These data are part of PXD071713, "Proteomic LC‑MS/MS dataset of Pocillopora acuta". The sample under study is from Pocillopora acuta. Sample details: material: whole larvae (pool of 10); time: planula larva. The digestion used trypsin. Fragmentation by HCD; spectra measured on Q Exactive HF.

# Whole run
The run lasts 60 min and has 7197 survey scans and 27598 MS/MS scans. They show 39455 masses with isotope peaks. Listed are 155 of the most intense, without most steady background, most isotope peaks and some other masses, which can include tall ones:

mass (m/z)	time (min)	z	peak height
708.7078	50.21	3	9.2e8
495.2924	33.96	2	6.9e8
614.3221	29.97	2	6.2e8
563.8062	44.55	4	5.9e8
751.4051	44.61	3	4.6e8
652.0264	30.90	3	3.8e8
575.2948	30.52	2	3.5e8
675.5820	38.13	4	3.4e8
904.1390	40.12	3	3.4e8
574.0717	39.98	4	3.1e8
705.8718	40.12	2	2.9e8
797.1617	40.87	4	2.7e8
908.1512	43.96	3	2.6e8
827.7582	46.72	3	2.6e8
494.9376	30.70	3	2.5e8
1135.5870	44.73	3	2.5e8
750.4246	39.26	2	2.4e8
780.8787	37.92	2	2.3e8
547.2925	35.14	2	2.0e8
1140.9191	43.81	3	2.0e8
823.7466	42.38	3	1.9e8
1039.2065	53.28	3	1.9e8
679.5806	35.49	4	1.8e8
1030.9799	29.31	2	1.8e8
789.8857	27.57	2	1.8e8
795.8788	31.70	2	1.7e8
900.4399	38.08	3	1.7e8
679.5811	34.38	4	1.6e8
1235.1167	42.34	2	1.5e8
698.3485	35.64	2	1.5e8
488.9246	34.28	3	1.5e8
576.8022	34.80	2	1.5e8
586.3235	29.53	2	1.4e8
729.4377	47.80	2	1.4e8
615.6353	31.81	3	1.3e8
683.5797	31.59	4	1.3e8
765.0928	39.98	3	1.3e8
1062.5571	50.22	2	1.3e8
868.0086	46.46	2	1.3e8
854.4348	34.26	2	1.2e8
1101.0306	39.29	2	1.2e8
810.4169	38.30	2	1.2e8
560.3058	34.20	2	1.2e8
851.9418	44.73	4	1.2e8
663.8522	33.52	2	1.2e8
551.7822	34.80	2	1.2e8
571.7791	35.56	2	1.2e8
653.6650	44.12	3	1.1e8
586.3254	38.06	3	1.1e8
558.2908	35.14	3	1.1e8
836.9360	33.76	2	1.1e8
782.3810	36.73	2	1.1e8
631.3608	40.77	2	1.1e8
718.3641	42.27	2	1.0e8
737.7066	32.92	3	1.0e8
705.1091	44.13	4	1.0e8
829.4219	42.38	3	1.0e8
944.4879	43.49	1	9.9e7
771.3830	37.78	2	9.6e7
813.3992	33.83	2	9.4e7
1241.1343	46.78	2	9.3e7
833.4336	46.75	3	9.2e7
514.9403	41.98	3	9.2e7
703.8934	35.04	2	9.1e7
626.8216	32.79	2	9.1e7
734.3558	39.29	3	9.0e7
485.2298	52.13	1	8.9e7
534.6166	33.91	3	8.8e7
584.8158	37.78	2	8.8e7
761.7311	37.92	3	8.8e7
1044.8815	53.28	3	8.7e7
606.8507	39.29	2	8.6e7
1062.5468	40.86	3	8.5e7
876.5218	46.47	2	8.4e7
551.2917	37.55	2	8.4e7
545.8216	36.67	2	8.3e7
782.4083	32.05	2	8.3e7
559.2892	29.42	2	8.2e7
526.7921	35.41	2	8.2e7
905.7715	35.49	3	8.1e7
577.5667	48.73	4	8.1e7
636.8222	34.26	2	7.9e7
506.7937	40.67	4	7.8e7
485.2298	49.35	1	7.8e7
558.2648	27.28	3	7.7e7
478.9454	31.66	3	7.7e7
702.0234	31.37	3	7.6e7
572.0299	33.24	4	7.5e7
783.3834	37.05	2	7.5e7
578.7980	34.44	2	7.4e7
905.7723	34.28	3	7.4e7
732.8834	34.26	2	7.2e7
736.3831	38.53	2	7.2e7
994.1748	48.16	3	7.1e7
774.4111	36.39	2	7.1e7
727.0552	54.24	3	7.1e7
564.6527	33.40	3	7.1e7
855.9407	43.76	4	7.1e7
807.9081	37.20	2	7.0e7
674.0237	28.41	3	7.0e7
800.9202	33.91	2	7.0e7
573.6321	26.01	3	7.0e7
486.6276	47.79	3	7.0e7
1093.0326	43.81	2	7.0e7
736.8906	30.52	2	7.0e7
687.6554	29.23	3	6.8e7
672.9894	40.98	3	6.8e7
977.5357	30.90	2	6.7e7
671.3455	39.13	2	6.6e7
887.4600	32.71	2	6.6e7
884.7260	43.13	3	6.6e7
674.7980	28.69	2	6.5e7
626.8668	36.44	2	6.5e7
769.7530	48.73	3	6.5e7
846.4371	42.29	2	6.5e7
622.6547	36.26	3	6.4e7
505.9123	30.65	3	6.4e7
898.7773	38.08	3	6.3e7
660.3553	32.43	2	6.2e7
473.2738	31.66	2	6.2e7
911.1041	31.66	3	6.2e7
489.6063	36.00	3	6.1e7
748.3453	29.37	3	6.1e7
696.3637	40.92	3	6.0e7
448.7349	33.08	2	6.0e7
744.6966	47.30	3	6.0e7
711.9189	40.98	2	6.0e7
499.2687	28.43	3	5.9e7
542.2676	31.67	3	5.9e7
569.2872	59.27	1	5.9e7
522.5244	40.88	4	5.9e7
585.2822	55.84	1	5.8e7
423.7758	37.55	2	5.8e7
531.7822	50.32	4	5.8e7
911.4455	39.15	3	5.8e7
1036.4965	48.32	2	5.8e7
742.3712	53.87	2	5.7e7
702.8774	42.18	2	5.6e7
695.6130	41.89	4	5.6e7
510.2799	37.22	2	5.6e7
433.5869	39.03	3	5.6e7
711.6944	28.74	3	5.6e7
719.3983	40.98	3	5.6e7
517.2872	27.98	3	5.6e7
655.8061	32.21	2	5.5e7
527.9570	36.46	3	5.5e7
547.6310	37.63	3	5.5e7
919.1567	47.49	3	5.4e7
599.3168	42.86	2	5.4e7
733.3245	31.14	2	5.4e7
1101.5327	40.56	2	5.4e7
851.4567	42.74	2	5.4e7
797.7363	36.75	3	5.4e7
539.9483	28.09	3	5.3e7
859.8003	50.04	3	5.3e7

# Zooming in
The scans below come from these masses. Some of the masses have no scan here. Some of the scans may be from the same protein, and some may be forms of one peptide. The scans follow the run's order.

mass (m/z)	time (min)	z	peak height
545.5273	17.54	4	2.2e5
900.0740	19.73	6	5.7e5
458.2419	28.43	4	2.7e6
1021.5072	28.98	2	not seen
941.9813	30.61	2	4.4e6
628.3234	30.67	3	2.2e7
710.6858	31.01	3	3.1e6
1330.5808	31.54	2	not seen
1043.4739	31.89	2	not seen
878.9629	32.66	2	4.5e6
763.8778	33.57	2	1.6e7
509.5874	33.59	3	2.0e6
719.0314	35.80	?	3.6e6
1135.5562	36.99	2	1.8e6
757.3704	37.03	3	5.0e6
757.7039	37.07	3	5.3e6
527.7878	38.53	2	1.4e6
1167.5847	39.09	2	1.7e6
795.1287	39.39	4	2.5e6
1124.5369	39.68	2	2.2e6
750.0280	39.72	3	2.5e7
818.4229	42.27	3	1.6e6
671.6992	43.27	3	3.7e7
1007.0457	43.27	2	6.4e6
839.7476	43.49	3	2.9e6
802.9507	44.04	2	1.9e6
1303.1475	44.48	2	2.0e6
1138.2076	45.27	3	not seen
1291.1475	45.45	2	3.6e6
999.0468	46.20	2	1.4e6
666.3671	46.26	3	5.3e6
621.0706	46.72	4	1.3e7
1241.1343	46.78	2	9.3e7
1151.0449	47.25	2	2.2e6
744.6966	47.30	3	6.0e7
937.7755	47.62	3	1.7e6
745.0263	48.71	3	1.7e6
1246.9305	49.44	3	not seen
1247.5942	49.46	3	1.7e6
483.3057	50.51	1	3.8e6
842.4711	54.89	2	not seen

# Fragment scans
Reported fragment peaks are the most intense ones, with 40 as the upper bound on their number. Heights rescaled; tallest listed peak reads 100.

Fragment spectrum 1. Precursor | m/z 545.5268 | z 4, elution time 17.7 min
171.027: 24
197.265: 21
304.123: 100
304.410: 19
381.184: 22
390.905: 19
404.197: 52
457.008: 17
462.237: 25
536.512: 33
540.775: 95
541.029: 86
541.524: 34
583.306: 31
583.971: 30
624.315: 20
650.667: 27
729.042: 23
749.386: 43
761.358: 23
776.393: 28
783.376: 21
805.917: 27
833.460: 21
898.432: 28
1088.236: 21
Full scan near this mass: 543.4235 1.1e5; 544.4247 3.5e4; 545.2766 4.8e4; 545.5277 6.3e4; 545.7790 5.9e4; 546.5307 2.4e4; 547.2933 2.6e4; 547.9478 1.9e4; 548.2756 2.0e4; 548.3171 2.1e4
Interpreted peaks:
381.18: y6^2
404.20: y3
462.24: y11^3
540.78: precursor-H2O^4
541.03: precursor-NH3^4
583.31: y14^3
624.32: y10^2
749.39: y12^2
761.36: y6
776.39: b7-H2O
898.43: y7
Candidates, best first:
* ETAEHILHVHIHDKNPC[Carbamidomethyl]K via the M+1 peak - 90%
Protein: EGF-like domain-containing protein (pdam_00007742, A0A3M6UZT7, Pocillopora damicornis)

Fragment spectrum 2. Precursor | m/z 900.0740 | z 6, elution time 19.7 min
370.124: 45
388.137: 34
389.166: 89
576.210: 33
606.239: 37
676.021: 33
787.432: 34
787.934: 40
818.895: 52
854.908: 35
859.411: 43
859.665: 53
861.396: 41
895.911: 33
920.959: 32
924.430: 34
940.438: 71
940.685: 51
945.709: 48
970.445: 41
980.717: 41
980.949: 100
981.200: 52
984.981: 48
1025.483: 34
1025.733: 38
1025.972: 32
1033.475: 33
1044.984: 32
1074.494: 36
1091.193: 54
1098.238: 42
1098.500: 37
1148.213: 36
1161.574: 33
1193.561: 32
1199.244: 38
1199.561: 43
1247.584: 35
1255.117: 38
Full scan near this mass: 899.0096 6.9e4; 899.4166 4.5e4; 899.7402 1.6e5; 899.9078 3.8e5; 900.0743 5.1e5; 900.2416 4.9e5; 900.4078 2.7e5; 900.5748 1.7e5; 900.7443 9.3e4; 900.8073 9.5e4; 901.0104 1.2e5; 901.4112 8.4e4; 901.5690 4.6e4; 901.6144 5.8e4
Interpreted peaks: no ion series assigned
Candidates, best first: no reliable match

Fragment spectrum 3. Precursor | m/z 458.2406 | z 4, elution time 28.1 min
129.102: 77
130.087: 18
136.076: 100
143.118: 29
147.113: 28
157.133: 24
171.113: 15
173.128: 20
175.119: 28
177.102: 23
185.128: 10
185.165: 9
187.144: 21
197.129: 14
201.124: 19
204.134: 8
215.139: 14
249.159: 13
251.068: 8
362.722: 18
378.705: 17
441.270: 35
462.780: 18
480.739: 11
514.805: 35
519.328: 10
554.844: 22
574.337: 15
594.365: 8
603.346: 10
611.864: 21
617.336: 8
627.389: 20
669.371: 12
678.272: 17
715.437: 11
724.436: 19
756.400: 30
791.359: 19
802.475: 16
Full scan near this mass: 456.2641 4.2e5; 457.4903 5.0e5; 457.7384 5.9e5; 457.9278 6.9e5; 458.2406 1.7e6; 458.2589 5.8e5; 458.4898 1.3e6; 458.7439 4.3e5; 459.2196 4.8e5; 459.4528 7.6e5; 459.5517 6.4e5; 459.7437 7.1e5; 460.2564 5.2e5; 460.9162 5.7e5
Interpreted peaks:
136.08: Y immonium
175.12: y1
249.16: a2
362.72: y6^2
627.39: y5
724.44: y6
Candidates, best first:
* LYSAYHFSHPPLIER - 60%
Protein: CAAX prenyl protease (pdam_00004601, A0A3M6UMH1, Pocillopora damicornis), if the peptide is right

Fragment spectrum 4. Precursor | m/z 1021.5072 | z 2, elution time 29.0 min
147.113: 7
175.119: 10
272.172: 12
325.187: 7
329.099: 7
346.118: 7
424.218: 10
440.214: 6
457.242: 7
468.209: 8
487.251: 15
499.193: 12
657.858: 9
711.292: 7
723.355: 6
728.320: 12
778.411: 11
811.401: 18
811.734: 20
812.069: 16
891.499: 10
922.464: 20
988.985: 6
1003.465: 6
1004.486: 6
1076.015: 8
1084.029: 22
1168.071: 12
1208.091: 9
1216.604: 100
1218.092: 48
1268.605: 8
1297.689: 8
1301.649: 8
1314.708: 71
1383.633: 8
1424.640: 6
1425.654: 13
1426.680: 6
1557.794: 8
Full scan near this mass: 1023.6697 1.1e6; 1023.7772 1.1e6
Interpreted peaks:
147.11: y1
424.22: y3
468.21: b5-NH3
657.86: y12^2
711.29: b7-NH3
728.32: b7
922.46: y8
1297.69: y12-NH3
1314.71: y12
1557.79: y14
Candidates, best first:
* AENGLNEPPVVGQEAIYNK - 90%
Protein: NTF2 domain-containing protein (pdam_00001712, A0A3M6UQL8, Pocillopora damicornis)

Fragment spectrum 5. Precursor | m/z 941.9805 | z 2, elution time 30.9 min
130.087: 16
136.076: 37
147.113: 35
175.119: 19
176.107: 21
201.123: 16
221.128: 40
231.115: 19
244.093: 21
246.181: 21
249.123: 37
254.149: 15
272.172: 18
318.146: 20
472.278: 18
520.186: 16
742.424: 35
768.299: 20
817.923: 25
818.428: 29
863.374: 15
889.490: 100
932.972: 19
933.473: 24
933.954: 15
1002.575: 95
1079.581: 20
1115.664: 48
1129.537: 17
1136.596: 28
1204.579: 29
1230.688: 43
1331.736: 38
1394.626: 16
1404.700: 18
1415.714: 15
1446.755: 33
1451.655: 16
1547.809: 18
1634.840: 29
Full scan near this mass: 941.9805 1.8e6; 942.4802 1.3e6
Interpreted peaks:
130.09: y1-NH3
147.11: y1
221.13: a2
231.12: b2-H2O
246.18: y2
249.12: b2
318.15: b3-H2O
472.28: y4
742.42: y6
768.30: b7
817.92: y14^2
818.43: y14^2 iso1
863.37: b8-H2O
889.49: y7
932.97: precursor-H2O^2
933.47: precursor-NH3^2
1002.58: y8
1115.66: y9
1230.69: y10
1331.74: y11
1446.76: y12
1547.81: y13
1634.84: y14
Candidates, best first:
* FTSTDTDIIFNRPEVK - 99%
Protein: Tubulin polymerization-promoting protein family member 3 (pdam_00015418, A0A3M6TDR5, Pocillopora damicornis)

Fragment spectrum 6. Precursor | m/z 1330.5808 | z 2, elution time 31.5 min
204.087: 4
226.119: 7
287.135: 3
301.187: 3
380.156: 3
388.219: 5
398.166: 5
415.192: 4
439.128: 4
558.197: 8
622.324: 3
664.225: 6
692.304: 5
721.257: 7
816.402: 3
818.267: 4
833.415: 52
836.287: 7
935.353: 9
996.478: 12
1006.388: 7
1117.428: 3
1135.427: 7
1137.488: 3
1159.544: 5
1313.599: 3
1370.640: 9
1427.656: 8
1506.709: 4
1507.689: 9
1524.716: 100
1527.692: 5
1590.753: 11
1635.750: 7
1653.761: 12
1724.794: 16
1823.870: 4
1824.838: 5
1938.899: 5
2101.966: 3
Interpreted peaks:
226.12: int PQ
301.19: y3
380.16: b4-H2O
388.22: y4
398.17: b4
439.13: int C[Carbamidomethyl]YD
558.20: b5
622.32: y6
692.30: int PGPNYY
721.26: b6
816.40: y8-NH3
818.27: b7-H2O
833.42: y8
836.29: b7
935.35: b8
996.48: y9
1006.39: b9
1117.43: b10-H2O
1135.43: b10
1159.54: y10
1370.64: y12
1427.66: y13
1506.71: y14-H2O
1507.69: y14-NH3
1524.72: y14
1635.75: y15-H2O
1653.76: y15
1724.79: y16
1823.87: y17
1938.90: y18
2101.97: y19
Candidates, best first:
* DGPQC[Carbamidomethyl]YDVAEPGPNYYPNSFSGPK via the M+1 peak - 99%
Protein: Catalase (pdam_00001882, A0A3M6TQ00, Pocillopora damicornis)

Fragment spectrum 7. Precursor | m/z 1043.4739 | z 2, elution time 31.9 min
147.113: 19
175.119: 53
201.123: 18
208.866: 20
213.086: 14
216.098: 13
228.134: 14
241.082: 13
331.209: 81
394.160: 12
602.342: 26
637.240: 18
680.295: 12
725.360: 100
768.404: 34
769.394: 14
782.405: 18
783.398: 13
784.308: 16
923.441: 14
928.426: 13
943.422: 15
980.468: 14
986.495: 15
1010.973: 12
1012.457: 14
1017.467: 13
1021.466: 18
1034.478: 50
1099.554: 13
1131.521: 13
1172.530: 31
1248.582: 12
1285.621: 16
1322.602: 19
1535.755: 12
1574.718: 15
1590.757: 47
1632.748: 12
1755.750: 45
Interpreted peaks:
175.12: y1
213.09: b2-H2O
331.21: y3
394.16: b3
602.34: y5
637.24: b5
725.36: y12^2
784.31: b6
928.43: y15^2
943.42: y8-NH3
1034.48: precursor-H2O^2
1172.53: y10-NH3
1285.62: y11-NH3
1755.75: b14
Candidates, best first:
* [Acetyl]-TSYQDFITQNEDRDGVR - 90%
Protein: Protein transport protein SEC23 (pdam_00015189, A0A3M6U474, Pocillopora damicornis)

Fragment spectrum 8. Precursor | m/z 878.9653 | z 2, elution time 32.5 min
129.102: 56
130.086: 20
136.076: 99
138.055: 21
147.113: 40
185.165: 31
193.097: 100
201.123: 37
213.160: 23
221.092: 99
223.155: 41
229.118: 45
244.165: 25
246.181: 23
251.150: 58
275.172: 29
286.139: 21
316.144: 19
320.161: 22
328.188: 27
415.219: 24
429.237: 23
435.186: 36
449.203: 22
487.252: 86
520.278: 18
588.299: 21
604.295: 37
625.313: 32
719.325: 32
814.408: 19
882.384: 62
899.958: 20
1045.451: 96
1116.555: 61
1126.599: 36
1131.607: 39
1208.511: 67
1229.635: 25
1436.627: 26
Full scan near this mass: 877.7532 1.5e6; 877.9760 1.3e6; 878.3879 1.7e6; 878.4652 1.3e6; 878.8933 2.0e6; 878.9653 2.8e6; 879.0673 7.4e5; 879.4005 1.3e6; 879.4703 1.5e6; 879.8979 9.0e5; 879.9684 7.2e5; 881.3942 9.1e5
Interpreted peaks:
129.10: y1-H2O
130.09: y1-NH3
147.11: y1
185.17: a2
213.16: b2
244.17: y2
415.22: b4
1116.56: y10
1229.64: y11
Candidates, best first:
* LVSDLIAEQDLSTQPK - 90%
Protein: DZF domain-containing protein (pdam_00013386, A0A3M6TMN5, Pocillopora damicornis)
Likely interfering peptide: HLM[Oxidation]VQPLGYLTPDAGK, 2+, precursor 878.46. Ions: b2 251.15, y3 275.17, y5 487.25, y6 588.30, b5 625.31, y11 1131.61

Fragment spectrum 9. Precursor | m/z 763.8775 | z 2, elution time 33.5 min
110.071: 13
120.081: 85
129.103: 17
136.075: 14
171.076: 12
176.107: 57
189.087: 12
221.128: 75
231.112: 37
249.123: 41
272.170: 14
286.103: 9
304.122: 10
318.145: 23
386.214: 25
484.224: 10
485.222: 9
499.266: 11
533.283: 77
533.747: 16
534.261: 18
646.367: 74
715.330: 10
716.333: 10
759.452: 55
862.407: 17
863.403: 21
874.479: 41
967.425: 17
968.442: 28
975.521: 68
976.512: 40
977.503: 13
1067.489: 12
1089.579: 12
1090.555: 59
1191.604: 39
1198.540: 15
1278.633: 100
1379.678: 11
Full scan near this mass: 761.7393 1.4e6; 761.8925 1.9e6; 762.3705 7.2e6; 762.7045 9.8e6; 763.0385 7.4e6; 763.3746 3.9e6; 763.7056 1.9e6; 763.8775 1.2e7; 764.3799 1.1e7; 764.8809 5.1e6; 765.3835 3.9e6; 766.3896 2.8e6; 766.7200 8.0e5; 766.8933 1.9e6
Compared with scan 5, the neutral mass is about 356.21 Da lighter. The peaks in common include that scan's b2. Shifted by that mass: scan 5's y6 to 386.21 (y3 here), y7 to 533.28 (y4 here), y8 to 646.37 (y5 here), y9 to 759.45 (y6 here), y10 to 874.48 (y7 here).
Interpreted peaks:
120.08: F immonium
171.08: int TS-H2O
189.09: int TS
221.13: a2
231.11: b2-H2O
249.12: b2
272.17: y2
318.15: b3-H2O
386.21: y3
533.28: y4
646.37: y5
759.45: y6
874.48: y7
975.52: y8
1090.56: y9
1191.60: y10
1278.63: y11
1379.68: y12
Candidates, best first:
* FTSTDTDIIFNRP - 99%
Protein: Tubulin polymerization-promoting protein family member 3 (pdam_00015418, A0A3M6TDR5, Pocillopora damicornis)

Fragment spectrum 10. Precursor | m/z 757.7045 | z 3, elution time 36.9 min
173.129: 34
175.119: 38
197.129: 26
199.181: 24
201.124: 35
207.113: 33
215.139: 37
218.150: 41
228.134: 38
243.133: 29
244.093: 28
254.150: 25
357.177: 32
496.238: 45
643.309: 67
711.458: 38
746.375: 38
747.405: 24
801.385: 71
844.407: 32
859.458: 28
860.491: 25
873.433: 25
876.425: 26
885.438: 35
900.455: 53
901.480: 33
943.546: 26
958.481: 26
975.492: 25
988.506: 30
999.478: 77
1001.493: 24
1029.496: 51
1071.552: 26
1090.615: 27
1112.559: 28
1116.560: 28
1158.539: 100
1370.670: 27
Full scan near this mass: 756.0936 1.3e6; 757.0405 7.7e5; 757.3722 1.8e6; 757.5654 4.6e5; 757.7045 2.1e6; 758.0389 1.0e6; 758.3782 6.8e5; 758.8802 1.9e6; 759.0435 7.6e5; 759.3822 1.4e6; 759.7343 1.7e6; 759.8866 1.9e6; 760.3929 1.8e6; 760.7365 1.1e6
Interpreted peaks:
201.12: y2-NH3
215.14: int EI-CO
218.15: y2
228.13: int IN
243.13: int EI
244.09: int QD
357.18: int EIN
496.24: y4
643.31: y5
801.39: b7
885.44: y7
900.46: b8
999.48: y8
1029.50: b9
1112.56: y9
1158.54: b10
Candidates, best first:
* SSINRQDVEEINELFYDAK via the M+1 peak - 99%
Protein: RuvB-like helicase (pdam_00024080, A0A3M6V5J3, Pocillopora damicornis)

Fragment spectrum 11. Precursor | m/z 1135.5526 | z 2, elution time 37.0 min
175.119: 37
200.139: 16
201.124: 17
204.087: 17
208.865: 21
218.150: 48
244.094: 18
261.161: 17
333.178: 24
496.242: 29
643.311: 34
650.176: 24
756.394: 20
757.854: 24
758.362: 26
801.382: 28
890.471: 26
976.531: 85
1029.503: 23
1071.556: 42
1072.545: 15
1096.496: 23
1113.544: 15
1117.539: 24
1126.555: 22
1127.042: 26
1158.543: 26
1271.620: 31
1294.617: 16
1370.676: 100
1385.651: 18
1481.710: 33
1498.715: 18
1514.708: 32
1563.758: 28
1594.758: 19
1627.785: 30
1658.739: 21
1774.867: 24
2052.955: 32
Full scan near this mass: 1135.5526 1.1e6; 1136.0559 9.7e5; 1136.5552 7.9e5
Interpreted peaks:
200.14: y2-H2O
201.12: y2-NH3
218.15: y2
244.09: int QD
261.16: int LF
333.18: y3
496.24: y4
643.31: y5
756.39: y6
757.85: b13^2
758.36: b13^2 iso1
801.38: b7
1029.50: b9
1126.56: precursor-H2O^2
1127.04: precursor-NH3^2
1158.54: b10
1271.62: b11
1385.65: b12
1514.71: b13
1627.79: b14
1774.87: b15
2052.96: b17
Candidates, best first:
* SSINRQDVEEINELFYDAK - 99%
Protein: RuvB-like helicase (pdam_00024080, A0A3M6V5J3, Pocillopora damicornis)

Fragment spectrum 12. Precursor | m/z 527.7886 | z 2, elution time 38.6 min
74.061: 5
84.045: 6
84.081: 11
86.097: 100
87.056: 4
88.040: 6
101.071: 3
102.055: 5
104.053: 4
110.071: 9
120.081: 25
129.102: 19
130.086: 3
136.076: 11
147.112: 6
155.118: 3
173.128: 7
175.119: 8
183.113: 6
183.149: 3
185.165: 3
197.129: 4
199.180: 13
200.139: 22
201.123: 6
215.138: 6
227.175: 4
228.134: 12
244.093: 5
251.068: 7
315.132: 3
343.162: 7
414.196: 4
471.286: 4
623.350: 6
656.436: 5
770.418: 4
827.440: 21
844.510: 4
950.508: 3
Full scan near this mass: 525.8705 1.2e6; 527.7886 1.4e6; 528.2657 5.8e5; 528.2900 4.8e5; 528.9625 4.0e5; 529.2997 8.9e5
Interpreted peaks:
74.06: T immonium
86.10: L/I immonium
87.06: a1
120.08: F immonium
175.12: y1
200.14: a2
228.13: b2
623.35: y5
770.42: y6
827.44: y7
Candidates, best first:
* NLGFSTFLR - 99%
Protein: CAAX prenyl protease (pdam_00004601, A0A3M6UMH1, Pocillopora damicornis)

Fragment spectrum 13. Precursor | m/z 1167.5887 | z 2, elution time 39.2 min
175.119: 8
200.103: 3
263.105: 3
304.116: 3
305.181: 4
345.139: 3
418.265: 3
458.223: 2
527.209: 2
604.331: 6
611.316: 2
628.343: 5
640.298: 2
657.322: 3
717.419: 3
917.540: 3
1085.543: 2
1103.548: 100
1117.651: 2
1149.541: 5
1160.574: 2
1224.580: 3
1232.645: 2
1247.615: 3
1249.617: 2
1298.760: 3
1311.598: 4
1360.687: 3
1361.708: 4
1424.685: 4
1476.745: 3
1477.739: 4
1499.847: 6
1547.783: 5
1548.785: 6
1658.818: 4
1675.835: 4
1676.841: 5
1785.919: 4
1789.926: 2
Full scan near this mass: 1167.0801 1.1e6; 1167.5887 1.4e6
Interpreted peaks:
200.10: b2
305.18: y3
345.14: int TEN
418.27: y4
458.22: int TENI
527.21: b5-NH3
604.33: y6
640.30: b6-NH3
657.32: b6
717.42: y7
917.54: y9
1117.65: y11
1361.71: y13
1476.75: y14
1477.74: y14 iso1
1547.78: y15
1548.79: y15 iso1
1658.82: y16-NH3
1675.84: y16
1676.84: y16 iso1
Candidates, best first:
* AQTENIQADDESLSLLGEIGTK via the M+2 peak - 98%
Protein: RuvB-like helicase (pdam_00024080, A0A3M6V5J3, Pocillopora damicornis)

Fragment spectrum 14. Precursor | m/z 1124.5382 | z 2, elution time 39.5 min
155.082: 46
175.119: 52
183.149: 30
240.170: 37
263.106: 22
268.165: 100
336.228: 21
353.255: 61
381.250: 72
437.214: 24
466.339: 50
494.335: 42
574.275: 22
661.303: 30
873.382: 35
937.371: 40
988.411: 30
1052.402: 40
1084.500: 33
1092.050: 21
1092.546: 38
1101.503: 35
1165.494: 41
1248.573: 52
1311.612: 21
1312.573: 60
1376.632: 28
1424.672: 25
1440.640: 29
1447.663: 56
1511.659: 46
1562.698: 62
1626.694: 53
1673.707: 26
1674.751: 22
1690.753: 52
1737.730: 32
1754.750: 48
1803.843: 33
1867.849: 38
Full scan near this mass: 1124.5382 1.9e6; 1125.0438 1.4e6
Interpreted peaks:
155.08: b2
175.12: y1
240.17: a3
268.17: b3
353.26: a4
381.25: b4
437.21: y3
466.34: a5
494.34: b5
574.28: y4
661.30: y5
873.38: y7-CH4SO
937.37: y7
988.41: y8-CH4SO
1052.40: y8
1092.55: precursor-CH4SO^2
1101.50: y9-CH4SO
1165.49: y9
1248.57: y10-CH4SO
1312.57: y10
1376.63: y11-CH4SO
1440.64: y11
1447.66: y12-CH4SO
1511.66: y12
1562.70: y13-CH4SO
1626.69: y13
1690.75: y14-CH4SO
1737.73: y14-NH3
1754.75: y14
1867.85: y15
Candidates, best first:
* GPILLQDAQFLDEM[Oxidation]SHFDR - 99%
Protein: Catalase (pdam_00001882, A0A3M6TQ00, Pocillopora damicornis)

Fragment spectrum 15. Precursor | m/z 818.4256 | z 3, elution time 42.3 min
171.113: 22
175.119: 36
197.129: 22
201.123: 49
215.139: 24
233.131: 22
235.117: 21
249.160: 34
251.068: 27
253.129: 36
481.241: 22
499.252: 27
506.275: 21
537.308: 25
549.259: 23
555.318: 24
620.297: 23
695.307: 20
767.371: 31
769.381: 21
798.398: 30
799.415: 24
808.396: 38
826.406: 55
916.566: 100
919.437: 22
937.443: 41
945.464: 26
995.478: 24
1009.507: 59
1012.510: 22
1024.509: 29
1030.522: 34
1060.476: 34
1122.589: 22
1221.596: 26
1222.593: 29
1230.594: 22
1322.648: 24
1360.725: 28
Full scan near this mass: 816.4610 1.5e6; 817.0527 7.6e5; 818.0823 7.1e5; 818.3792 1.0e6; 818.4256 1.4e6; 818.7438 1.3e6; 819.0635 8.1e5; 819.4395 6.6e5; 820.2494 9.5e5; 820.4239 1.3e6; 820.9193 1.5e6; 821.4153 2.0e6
Interpreted peaks: no ion series assigned
Candidates, best first: no confident match

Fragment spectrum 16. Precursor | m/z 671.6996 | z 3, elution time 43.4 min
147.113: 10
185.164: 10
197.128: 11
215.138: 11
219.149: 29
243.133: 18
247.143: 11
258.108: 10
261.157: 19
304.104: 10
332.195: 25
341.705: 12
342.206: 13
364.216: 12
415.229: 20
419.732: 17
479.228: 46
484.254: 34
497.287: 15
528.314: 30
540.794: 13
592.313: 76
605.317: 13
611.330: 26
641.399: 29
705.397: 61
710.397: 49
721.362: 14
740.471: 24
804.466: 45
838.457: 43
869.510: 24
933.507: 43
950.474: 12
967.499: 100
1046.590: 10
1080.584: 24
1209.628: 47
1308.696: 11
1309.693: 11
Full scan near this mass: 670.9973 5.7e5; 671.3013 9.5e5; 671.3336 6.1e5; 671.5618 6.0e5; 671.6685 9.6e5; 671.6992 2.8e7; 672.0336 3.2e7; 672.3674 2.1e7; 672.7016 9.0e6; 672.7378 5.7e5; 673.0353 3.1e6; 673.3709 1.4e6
Interpreted peaks:
147.11: y1
215.14: int EL-CO
219.15: a2
243.13: int EL
247.14: b2
258.11: int QE
261.16: y2
332.20: y3
415.23: y4-CH4SO
419.73: b7^2
479.23: y4
484.25: b8^2
497.29: b4
528.31: y5-CH4SO
540.79: b9^2
592.31: y5
605.32: b10^2
611.33: b5
641.40: y6-CH4SO
705.40: y6
710.40: b6
740.47: y7-CH4SO
804.47: y7
838.46: b7
869.51: y8-CH4SO
933.51: y8
950.47: b8-NH3
967.50: b8
1046.59: y9
1080.58: b9
1209.63: b10
1308.70: b11
1309.69: b11 iso1
Candidates, best first:
* FVIHNVQELEVLLM[Oxidation]ANK - 99%
Protein: 60S ribosomal protein L32 (pdam_00015136, A0A3M6U1Q6, Pocillopora damicornis)

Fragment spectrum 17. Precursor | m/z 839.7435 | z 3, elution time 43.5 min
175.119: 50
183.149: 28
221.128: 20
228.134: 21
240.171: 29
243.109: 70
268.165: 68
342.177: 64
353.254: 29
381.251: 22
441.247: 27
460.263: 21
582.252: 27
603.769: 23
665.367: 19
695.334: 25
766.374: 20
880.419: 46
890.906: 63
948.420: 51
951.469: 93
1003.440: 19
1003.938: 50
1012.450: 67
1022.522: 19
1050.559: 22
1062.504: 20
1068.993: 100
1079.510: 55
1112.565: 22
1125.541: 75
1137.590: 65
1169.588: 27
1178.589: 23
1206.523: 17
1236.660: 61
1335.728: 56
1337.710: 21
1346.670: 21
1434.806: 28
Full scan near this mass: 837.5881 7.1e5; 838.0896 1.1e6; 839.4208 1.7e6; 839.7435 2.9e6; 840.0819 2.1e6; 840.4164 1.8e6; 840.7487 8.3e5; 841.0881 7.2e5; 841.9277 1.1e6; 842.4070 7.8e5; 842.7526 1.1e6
Compared with scan 14, this peptide measures about 269.15 Da heavier. The peaks in common include scan 14's b3, b4 and y1. Moved by the same mass: that scan's y7 to 1206.52 (y9 here).
Interpreted peaks:
175.12: y1
240.17: a3
268.17: b3
353.25: a4
381.25: b4
460.26: y3
603.77: y9^2
890.91: y14^2
948.42: y15^2
1003.44: y16-H2O^2
1003.94: y16-NH3^2
1012.45: y16^2
1068.99: y17^2
1125.54: y18^2
1206.52: y9
Candidates, best first:
* GPILLQDAQFLDEMSHFDRER - 90%
Protein: Catalase (pdam_00001882, A0A3M6TQ00, Pocillopora damicornis)

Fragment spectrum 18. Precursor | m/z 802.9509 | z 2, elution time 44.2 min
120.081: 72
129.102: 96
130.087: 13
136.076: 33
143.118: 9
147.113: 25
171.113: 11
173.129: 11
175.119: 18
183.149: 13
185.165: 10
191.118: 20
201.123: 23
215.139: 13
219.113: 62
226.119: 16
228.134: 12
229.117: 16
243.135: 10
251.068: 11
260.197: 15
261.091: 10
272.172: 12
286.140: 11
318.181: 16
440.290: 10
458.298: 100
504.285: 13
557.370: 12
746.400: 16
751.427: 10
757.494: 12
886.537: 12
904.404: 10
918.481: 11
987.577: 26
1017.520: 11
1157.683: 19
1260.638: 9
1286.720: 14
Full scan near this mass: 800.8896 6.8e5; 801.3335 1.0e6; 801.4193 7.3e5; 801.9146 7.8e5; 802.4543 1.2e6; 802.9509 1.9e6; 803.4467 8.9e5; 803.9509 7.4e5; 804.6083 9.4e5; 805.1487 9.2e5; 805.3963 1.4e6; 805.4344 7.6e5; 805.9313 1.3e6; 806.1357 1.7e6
Interpreted peaks:
120.08: F immonium
129.10: y1-H2O
130.09: y1-NH3
143.12: int AV-CO
147.11: y1
171.11: int AV
173.13: int SL-CO
191.12: a2
201.12: int SL
215.14: int LT
219.11: b2
229.12: int VE
260.20: y2
286.14: int VEG
318.18: b3
440.29: y4-H2O
458.30: y4
557.37: y5
987.58: y9
1157.68: y11
1286.72: y12
Candidates, best first:
* FAVEGLTESLVPTLK via the M+1 peak - 99%
Protein: Uncharacterized protein (pdam_00005321, A0A3M6U3G1, Pocillopora damicornis)

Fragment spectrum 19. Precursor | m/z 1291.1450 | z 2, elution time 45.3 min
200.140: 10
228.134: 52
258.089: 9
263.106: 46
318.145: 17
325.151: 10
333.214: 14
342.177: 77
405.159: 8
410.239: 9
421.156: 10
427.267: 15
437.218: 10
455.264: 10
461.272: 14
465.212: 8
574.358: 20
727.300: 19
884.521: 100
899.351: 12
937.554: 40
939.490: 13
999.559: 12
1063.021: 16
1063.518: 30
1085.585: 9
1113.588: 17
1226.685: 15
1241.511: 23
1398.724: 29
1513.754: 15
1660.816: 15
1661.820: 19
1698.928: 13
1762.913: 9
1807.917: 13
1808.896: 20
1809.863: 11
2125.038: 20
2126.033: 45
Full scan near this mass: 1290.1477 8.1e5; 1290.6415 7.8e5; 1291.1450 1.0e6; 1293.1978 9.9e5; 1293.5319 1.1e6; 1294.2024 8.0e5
Interpreted peaks: no ion series assigned
Candidates, best first: not identified

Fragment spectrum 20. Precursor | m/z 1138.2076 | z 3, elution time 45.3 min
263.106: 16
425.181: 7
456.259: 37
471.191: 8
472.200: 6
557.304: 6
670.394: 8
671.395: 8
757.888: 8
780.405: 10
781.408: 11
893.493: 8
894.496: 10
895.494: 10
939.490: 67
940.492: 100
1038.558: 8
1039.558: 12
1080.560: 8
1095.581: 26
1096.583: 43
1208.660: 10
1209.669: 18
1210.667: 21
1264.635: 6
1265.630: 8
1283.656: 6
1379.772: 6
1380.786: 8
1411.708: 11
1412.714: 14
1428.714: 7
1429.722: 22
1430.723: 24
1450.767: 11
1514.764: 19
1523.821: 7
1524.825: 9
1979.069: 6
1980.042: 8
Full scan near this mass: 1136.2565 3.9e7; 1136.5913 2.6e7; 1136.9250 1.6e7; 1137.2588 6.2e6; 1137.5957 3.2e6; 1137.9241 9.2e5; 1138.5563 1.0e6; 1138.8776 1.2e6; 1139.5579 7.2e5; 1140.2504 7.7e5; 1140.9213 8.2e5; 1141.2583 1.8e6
Interpreted peaks:
425.18: b3
456.26: y4-NH3
757.89: y14^2
1265.63: y24-NH3^2
1450.77: y14-CH4SO
1514.76: y14
Candidates, best first:
* NYFAQIEQSAFNPASMVPGIEASPDKM[Oxidation]LQGR - 25%
* NYFAQIEQSAFNPASMVP[Oxidation]GIEASPDKMLQGR - 10%
Protein: Catalase (pdam_00001882, A0A3M6TQ00, Pocillopora damicornis), if the peptide is right

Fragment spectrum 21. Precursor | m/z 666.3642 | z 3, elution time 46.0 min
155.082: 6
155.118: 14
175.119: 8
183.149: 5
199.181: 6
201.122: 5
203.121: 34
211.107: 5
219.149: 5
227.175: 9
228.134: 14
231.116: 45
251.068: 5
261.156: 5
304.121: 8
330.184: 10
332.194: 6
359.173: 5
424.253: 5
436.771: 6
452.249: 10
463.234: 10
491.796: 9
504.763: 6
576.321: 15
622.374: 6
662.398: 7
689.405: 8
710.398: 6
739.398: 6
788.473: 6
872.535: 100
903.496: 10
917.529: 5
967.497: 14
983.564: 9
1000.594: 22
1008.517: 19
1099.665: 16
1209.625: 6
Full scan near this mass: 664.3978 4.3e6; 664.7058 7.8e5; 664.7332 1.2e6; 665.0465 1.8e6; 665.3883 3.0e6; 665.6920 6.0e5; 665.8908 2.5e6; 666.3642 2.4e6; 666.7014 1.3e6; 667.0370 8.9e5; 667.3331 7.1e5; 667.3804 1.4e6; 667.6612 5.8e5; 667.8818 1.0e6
Compared with scan 16, this peptide measures about 16.01 Da lighter. Shared peaks include scan 16's b6, b8, b10, y2 and y3. Moved by the same mass: scan 16's y4 to 463.23, y5 to 576.32, y6 to 689.41, y7 to 788.47.
Interpreted peaks:
219.15: a2
261.16: y2
332.19: y3
463.23: y4
576.32: y5
689.41: y6
710.40: b6
788.47: y7
967.50: b8
1209.63: b10
Candidates, best first:
* FVIHNVQELEVLLMANK - 90%
Protein: 60S ribosomal protein L32 (pdam_00015136, A0A3M6U1Q6, Pocillopora damicornis)

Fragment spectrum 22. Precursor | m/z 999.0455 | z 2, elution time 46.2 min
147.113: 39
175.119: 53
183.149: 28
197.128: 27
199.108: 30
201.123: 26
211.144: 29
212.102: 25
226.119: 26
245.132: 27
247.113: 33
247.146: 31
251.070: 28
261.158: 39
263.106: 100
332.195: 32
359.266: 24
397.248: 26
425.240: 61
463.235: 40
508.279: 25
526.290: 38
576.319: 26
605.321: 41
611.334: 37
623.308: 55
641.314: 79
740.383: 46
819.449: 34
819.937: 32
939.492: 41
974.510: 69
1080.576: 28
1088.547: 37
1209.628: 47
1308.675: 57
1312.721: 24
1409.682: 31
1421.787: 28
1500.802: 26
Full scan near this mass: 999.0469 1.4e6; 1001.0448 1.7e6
Same neutral mass as scan 21, in a different charge state and at about the same time. The peaks in common include that scan's b10, y2, y3, y4 and y5.
Interpreted peaks:
147.11: y1
247.15: b2
261.16: y2
332.20: y3
463.24: y4
576.32: y5
605.32: b10^2
611.33: b5
819.45: y14^2
1080.58: b9
1209.63: b10
1308.68: b11
1421.79: b12
1500.80: y13
Candidates, best first:
* FVIHNVQELEVLLMANK - 99%
Protein: 60S ribosomal protein L32 (pdam_00015136, A0A3M6U1Q6, Pocillopora damicornis)

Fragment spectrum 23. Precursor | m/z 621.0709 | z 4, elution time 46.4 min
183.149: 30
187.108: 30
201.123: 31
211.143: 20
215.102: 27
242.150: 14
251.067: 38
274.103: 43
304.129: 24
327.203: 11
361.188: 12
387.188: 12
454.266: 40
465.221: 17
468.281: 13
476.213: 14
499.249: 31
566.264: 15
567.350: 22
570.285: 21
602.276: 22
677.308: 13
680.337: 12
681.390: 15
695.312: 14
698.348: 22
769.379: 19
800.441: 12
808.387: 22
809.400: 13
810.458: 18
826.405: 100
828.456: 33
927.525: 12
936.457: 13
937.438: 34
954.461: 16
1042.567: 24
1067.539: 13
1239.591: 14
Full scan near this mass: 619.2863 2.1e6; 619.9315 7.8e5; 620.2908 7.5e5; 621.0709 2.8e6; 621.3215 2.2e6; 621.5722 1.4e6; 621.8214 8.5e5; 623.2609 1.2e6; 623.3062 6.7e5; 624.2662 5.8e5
Interpreted peaks:
183.15: int PL-CO
187.11: int VD-CO
201.12: int VT
211.14: int PL
215.10: int VD
242.15: int LQ
274.10: int TGD
361.19: int GGFV
387.19: int TGDL
454.27: b5
499.25: y4
567.35: b6
570.29: y5
680.34: y6-H2O
681.39: b8
698.35: y6
769.38: y7
808.39: y8-H2O
810.46: b9-H2O
826.41: y8
828.46: b9
927.53: b10
936.46: y9-H2O
937.44: y9-NH3
954.46: y9
1067.54: y10
1239.59: y12
Candidates, best first:
* VGSPLIGGFVDVTGDLQGAQAHTEL - 75%

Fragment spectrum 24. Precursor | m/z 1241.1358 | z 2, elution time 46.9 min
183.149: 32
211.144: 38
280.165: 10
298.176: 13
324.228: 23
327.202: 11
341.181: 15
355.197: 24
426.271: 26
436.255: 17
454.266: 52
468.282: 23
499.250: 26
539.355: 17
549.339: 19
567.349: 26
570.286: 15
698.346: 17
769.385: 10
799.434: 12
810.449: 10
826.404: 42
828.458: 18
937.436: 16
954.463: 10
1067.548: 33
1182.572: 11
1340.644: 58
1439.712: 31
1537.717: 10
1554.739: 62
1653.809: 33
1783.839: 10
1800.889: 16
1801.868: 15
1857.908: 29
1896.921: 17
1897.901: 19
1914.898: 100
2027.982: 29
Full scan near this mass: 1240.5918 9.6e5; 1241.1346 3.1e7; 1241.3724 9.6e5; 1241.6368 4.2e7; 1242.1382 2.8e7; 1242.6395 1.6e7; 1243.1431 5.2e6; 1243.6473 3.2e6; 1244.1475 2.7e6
Interpreted peaks:
183.15: int PL-CO
211.14: int PL
280.17: int SPL-H2O
298.18: int SPL
324.23: int PLI
341.18: b4
355.20: int GSPL
426.27: a5
436.26: b5-H2O
454.27: b5
499.25: y4
539.36: a6
549.34: b6-H2O
567.35: b6
570.29: y5
698.35: y6
769.39: y7
810.45: b9-H2O
826.40: y8
828.46: b9
937.44: y9-NH3
954.46: y9
1067.55: y10
1182.57: y11
1340.64: y13
1439.71: y14
1537.72: y15-NH3
1554.74: y15
1653.81: y16
1783.84: y17-NH3
1800.89: y17
1857.91: y18
1896.92: y19-H2O
1897.90: y19-NH3
Candidates, best first:
* VGSPLIGGFVDVTGDLQGAQAHTEL - 75%

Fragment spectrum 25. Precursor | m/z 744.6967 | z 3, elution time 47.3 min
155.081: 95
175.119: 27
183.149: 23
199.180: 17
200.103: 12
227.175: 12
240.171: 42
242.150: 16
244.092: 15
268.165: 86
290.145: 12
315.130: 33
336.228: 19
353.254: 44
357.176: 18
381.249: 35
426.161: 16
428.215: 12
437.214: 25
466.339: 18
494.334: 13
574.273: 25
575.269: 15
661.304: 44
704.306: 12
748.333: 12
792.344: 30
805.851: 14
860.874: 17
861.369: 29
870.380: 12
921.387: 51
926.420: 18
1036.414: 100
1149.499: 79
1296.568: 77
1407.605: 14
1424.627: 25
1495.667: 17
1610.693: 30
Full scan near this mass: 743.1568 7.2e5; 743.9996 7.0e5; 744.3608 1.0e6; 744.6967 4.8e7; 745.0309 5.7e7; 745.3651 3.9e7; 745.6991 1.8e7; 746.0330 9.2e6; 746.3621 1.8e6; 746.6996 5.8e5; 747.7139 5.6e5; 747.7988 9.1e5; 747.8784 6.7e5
Against scan 14, this peptide measures about 15.99 Da lighter. Recurring here: scan 14's b2, b3, b4, b5, y1, y3, y4 and y5. Shifted by that mass: scan 14's y7 to 921.39, y8 to 1036.41, y9 to 1149.50, y10 to 1296.57, y11 to 1424.63.
Interpreted peaks:
155.08: b2
175.12: y1
199.18: int IL-CO
200.10: int AQ
227.18: int IL
240.17: a3
242.15: int LQ
244.09: int QD
268.17: b3
290.15: y2
315.13: int QDA
353.25: a4
357.18: int LQD
381.25: b4
428.22: int LQDA
437.21: y3
466.34: a5
494.33: b5
574.27: y4
661.30: y5
704.31: y11-NH3^2
748.33: y12^2
792.34: y6
805.85: y13^2
860.87: y14-H2O^2
861.37: y14-NH3^2
921.39: y7
926.42: y15^2
1036.41: y8
1149.50: y9
1296.57: y10
1407.61: y11-NH3
1424.63: y11
1495.67: y12
1610.69: y13
Candidates, best first:
* GPILLQDAQFLDEMSHFDR - 99%
Protein: Catalase (pdam_00001882, A0A3M6TQ00, Pocillopora damicornis)

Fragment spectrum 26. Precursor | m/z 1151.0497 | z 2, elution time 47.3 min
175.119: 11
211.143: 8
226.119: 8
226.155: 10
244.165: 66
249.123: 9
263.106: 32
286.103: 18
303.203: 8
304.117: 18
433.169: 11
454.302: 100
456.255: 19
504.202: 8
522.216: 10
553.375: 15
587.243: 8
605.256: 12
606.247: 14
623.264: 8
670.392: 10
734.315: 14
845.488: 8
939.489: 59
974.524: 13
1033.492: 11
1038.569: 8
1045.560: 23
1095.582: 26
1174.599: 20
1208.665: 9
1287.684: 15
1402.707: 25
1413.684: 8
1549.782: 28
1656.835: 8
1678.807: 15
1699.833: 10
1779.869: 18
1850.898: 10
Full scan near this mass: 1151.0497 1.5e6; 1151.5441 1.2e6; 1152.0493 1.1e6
Interpreted peaks:
211.14: int PL
226.16: y2-H2O
244.17: y2
249.12: int TF
286.10: b3-H2O
304.12: b3
433.17: b4-H2O
454.30: y4
504.20: b5-H2O
522.22: b5
553.38: y5
605.26: b6-H2O
623.26: b6
845.49: y7
974.52: y8
1045.56: y9
1174.60: y10
1287.68: y11
1402.71: y12
1549.78: y13
1678.81: y14
1779.87: y15
1850.90: y16
Candidates, best first:
* SDTFATEFDLEAEEYVPLPK - 99%
Protein: RuvB-like helicase (pdam_00024080, A0A3M6V5J3, Pocillopora damicornis)

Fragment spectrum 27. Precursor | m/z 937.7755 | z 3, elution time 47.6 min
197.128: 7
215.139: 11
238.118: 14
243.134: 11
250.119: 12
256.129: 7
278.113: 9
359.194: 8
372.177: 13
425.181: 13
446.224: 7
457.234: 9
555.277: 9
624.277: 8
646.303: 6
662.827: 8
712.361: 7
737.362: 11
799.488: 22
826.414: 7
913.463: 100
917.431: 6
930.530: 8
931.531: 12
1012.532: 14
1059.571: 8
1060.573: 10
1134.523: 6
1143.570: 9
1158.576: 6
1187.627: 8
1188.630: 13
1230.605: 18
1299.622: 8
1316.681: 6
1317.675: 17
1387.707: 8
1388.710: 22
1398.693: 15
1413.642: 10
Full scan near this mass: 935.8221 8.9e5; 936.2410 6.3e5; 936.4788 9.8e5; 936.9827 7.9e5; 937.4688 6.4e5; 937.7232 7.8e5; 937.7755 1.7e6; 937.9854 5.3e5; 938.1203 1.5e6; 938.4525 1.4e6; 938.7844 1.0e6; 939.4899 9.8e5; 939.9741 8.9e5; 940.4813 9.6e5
Interpreted peaks:
197.13: int VP
215.14: int IE-CO
238.12: int PAS-H2O
243.13: int IE
250.12: a2
256.13: int PAS
278.11: b2
359.19: y3
425.18: b3
446.22: y4
457.23: y9^2
555.28: int PGIEAS
624.28: b5
646.30: y6
737.36: b6
913.46: y9
1012.53: y10
1134.52: b10-H2O
1143.57: y11
1230.61: y12
1398.69: y14
1413.64: b12
Candidates, best first:
* NYFAQIEQSAFNPASMVPGIEASPDK - 75%
* NYFAQIEQSAFNPAAM[Oxidation]VPGIEASPDK - 25%
Protein: Catalase (pdam_00001882, A0A3M6TQ00, Pocillopora damicornis), if the peptide is right

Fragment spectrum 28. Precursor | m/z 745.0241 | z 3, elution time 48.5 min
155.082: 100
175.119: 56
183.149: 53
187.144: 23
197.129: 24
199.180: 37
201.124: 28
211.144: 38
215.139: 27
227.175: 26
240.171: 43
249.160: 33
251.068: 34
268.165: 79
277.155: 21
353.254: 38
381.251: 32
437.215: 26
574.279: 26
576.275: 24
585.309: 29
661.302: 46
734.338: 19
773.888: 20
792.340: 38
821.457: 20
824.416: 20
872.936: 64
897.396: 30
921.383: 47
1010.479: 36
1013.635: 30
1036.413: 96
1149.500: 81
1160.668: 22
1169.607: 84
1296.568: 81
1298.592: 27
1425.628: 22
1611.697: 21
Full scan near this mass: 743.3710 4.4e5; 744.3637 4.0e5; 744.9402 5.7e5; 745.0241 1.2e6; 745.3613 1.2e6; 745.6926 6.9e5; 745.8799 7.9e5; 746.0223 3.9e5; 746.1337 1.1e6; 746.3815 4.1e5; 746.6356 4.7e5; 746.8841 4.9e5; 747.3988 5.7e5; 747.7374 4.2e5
Relative to scan 25, the neutral mass is about 0.98 Da heavier. Recurring here: scan 25's y3, y4, y5, y6, y7, y8, y9 and y10. Shifted by that mass: that scan's y11 to 1425.63, y13 to 1611.70.
Interpreted peaks:
155.08: b2
175.12: y1
183.15: int PI-CO
199.18: int IL-CO
211.14: int PI
227.18: int IL
240.17: a3
268.17: b3
353.25: a4
381.25: b4
437.22: y3
574.28: y4
661.30: y5
792.34: y6
921.38: y7
1036.41: y8
1149.50: y9
1296.57: y10
1425.63: y11
1611.70: y13
Candidates, best first:
* GPILLQDAQ[Deamidated]FLDEMSHFDR - 55%
* GPILLQ[Deamidated]DAQFLDEMSHFDR - 30%
* GPILLQDAQFLDEMSHFDR via the M+1 peak - 15%
Protein: Catalase (pdam_00001882, A0A3M6TQ00, Pocillopora damicornis)

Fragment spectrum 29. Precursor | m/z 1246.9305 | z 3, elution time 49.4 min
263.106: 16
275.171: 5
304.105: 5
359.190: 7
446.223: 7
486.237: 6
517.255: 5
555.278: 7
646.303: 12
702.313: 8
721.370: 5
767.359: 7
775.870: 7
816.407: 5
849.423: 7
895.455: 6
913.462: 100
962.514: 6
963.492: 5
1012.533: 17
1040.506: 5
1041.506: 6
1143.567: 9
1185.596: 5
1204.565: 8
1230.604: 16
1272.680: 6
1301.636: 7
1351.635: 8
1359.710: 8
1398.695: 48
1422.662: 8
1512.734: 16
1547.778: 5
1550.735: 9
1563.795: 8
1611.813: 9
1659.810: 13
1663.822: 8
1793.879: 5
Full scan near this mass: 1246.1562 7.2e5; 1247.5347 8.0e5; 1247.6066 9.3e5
Interpreted peaks:
359.19: y3
446.22: y4
486.24: int PASMV
517.26: y5
555.28: int PGIEAS
646.30: y6
702.31: b6
721.37: int PKNYFA
767.36: b13-NH3^2
775.87: b13^2
816.41: y8
895.46: y9-H2O
913.46: y9
1012.53: y10
1041.51: b9
1143.57: y11
1204.57: b10
1230.60: y12
1301.64: y13
1351.64: b11
1398.70: y14
1422.66: b12
1512.73: y15
1550.74: b13
1659.81: y16
1663.82: b14
Candidates, best first:
* MVLDENPKNYFAQIEQSAFNPASMVPGIEASPDK via the M+1 peak - 85%
* MVLDENPKNYFAQIEQ[Deamidated]SAFNPASMVPGIEASPDK - 5%
Protein: Catalase (pdam_00001882, A0A3M6TQ00, Pocillopora damicornis)

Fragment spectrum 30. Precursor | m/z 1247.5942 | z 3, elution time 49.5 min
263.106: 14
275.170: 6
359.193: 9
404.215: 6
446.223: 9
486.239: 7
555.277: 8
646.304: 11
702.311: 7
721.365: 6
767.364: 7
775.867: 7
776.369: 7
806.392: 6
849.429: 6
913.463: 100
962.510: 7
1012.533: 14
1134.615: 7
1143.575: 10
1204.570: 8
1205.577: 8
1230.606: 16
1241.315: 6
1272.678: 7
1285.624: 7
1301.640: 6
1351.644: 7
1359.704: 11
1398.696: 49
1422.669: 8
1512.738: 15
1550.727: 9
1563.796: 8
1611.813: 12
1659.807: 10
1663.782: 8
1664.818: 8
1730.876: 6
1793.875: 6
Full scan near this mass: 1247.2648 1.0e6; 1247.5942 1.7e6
Interpreted peaks:
359.19: y3
446.22: y4
486.24: int PASMV
555.28: int PGIEAS
646.30: y6
702.31: b6
721.37: int PKNYFA
767.36: b13-NH3^2
775.87: b13^2
776.37: b13^2 iso1
913.46: y9
1012.53: y10
1143.58: y11
1204.57: b10
1205.58: b10 iso1
1230.61: y12
1301.64: y13
1351.64: b11
1398.70: y14
1422.67: b12
1512.74: y15
1550.73: b13
1659.81: y16
Candidates, best first:
* MVLDENPKNYFAQIEQSAFNPASMVPGIEASPDK via the M+3 peak - 50%
* MVLDENPKNYFAQIEQ[Deamidated]SAFNPASMVPGIEASPDK via the M+2 peak - 40%
Protein: Catalase (pdam_00001882, A0A3M6TQ00, Pocillopora damicornis)

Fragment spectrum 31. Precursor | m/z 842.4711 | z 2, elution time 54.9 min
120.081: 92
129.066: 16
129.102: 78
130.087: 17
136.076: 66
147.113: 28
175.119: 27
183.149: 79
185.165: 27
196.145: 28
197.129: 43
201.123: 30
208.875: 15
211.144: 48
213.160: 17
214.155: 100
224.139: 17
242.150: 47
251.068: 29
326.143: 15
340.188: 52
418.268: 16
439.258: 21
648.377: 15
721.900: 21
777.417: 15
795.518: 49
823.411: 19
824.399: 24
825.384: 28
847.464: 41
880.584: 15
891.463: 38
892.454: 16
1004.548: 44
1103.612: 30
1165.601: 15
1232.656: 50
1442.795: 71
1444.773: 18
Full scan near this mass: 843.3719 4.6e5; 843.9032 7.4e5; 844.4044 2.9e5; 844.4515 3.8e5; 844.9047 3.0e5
Interpreted peaks:
129.10: y1-H2O
130.09: y1-NH3
147.11: y1
214.16: a2
224.14: b2-H2O
242.15: b2
340.19: int PIE
418.27: y4
439.26: int PIEV
648.38: y6
721.90: y13^2
777.42: y7
891.46: y8
1004.55: y9
1103.61: y10
1232.66: y11
1442.80: y13
Candidates, best first:
* QIPIEVLNEMVASLK - 99%
Protein: GMP synthase (glutamine-hydrolyzing) (pdam_00003398, A0A3M6TA54, Pocillopora damicornis)

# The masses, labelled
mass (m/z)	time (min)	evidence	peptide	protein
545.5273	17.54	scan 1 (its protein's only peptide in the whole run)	ETAEHILHVHIHDKNPC[Carbamidomethyl]K via the M+1 peak	EGF-like domain-containing protein (A0A3M6UZT7) (rests on one peptide)
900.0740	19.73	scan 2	unassigned	-
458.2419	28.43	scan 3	LYSAYHFSHPPLIER (uncertain)	CAAX prenyl protease (A0A3M6UMH1), if the peptide is right
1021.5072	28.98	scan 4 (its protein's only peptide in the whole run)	AENGLNEPPVVGQEAIYNK	NTF2 domain-containing protein (A0A3M6UQL8) (rests on one peptide)
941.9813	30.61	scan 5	FTSTDTDIIFNRPEVK	Tubulin polymerization-promoting protein family member 3 (A0A3M6TDR5)
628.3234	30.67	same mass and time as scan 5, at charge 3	FTSTDTDIIFNRPEVK	Tubulin polymerization-promoting protein family member 3 (A0A3M6TDR5)
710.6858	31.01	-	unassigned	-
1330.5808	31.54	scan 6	DGPQC[Carbamidomethyl]YDVAEPGPNYYPNSFSGPK via the M+1 peak	Catalase (A0A3M6TQ00)
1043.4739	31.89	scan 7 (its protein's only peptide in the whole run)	[Acetyl]-TSYQDFITQNEDRDGVR	Protein transport protein SEC23 (A0A3M6U474) (rests on one peptide)
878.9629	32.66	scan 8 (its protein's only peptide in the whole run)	LVSDLIAEQDLSTQPK	DZF domain-containing protein (A0A3M6TMN5) (rests on one peptide)
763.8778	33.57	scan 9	FTSTDTDIIFNRP	Tubulin polymerization-promoting protein family member 3 (A0A3M6TDR5)
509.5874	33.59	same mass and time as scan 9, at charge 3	FTSTDTDIIFNRP	Tubulin polymerization-promoting protein family member 3 (A0A3M6TDR5)
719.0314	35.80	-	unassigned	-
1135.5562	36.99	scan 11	SSINRQDVEEINELFYDAK	RuvB-like helicase (A0A3M6V5J3)
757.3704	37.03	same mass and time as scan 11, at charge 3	SSINRQDVEEINELFYDAK	RuvB-like helicase (A0A3M6V5J3)
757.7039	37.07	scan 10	SSINRQDVEEINELFYDAK via the M+1 peak	RuvB-like helicase (A0A3M6V5J3)
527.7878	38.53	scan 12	NLGFSTFLR	CAAX prenyl protease (A0A3M6UMH1)
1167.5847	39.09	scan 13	AQTENIQADDESLSLLGEIGTK via the M+2 peak	RuvB-like helicase (A0A3M6V5J3)
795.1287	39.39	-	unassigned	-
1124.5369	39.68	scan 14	GPILLQDAQFLDEM[Oxidation]SHFDR	Catalase (A0A3M6TQ00)
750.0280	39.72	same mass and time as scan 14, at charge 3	GPILLQDAQFLDEM[Oxidation]SHFDR	Catalase (A0A3M6TQ00)
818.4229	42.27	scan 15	unassigned	-
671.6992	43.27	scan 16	FVIHNVQELEVLLM[Oxidation]ANK	60S ribosomal protein L32 (A0A3M6U1Q6)
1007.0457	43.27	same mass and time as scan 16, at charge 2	FVIHNVQELEVLLM[Oxidation]ANK	60S ribosomal protein L32 (A0A3M6U1Q6)
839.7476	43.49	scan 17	GPILLQDAQFLDEMSHFDRER	Catalase (A0A3M6TQ00)
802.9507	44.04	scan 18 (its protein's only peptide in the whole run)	FAVEGLTESLVPTLK via the M+1 peak	Uncharacterized protein (A0A3M6U3G1) (rests on one peptide)
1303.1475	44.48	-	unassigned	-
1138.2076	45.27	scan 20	NYFAQIEQSAFNPASMVPGIEASPDKM[Oxidation]LQGR (only a guess)	Catalase (A0A3M6TQ00), if the peptide is right
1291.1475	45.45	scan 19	unassigned	-
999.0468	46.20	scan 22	FVIHNVQELEVLLMANK	60S ribosomal protein L32 (A0A3M6U1Q6)
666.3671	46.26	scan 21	FVIHNVQELEVLLMANK	60S ribosomal protein L32 (A0A3M6U1Q6)
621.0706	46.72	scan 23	VGSPLIGGFVDVTGDLQGAQAHTEL (uncertain)	-
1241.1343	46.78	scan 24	VGSPLIGGFVDVTGDLQGAQAHTEL (uncertain)	-
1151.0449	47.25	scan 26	SDTFATEFDLEAEEYVPLPK	RuvB-like helicase (A0A3M6V5J3)
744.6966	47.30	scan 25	GPILLQDAQFLDEMSHFDR	Catalase (A0A3M6TQ00)
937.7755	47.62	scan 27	NYFAQIEQSAFNPASMVPGIEASPDK (uncertain)	Catalase (A0A3M6TQ00), if the peptide is right
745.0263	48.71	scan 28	GPILLQDAQ[Deamidated]FLDEMSHFDR (modification uncertain)	Catalase (A0A3M6TQ00)
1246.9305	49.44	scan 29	MVLDENPKNYFAQIEQSAFNPASMVPGIEASPDK via the M+1 peak	Catalase (A0A3M6TQ00)
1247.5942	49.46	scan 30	MVLDENPKNYFAQIEQSAFNPASMVPGIEASPDK via the M+3 peak (uncertain)	Catalase (A0A3M6TQ00)
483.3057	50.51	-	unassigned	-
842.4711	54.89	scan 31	QIPIEVLNEMVASLK	GMP synthase (glutamine-hydrolyzing) (A0A3M6TA54)

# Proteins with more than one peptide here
- Scans 5 and 9: 2 peptides of Tubulin polymerization-promoting protein family member 3 (pdam_00015418, A0A3M6TDR5, Pocillopora damicornis). These scans cover residues 46-61 of its 172 residues.
- Scans 6, 14, 17, 25, 28, 29 and 30: 4 peptides of Catalase (pdam_00001882, A0A3M6TQ00, Pocillopora damicornis). These scans cover residues 68-88, 336-369 and 412-435 of its 540 residues. Scans 20 and 27 may belong here too.
- Scans 10, 11, 13 and 26: 3 peptides of RuvB-like helicase (pdam_00024080, A0A3M6V5J3, Pocillopora damicornis). These scans cover residues 102-121, 274-295 and 318-336 of its 351 residues.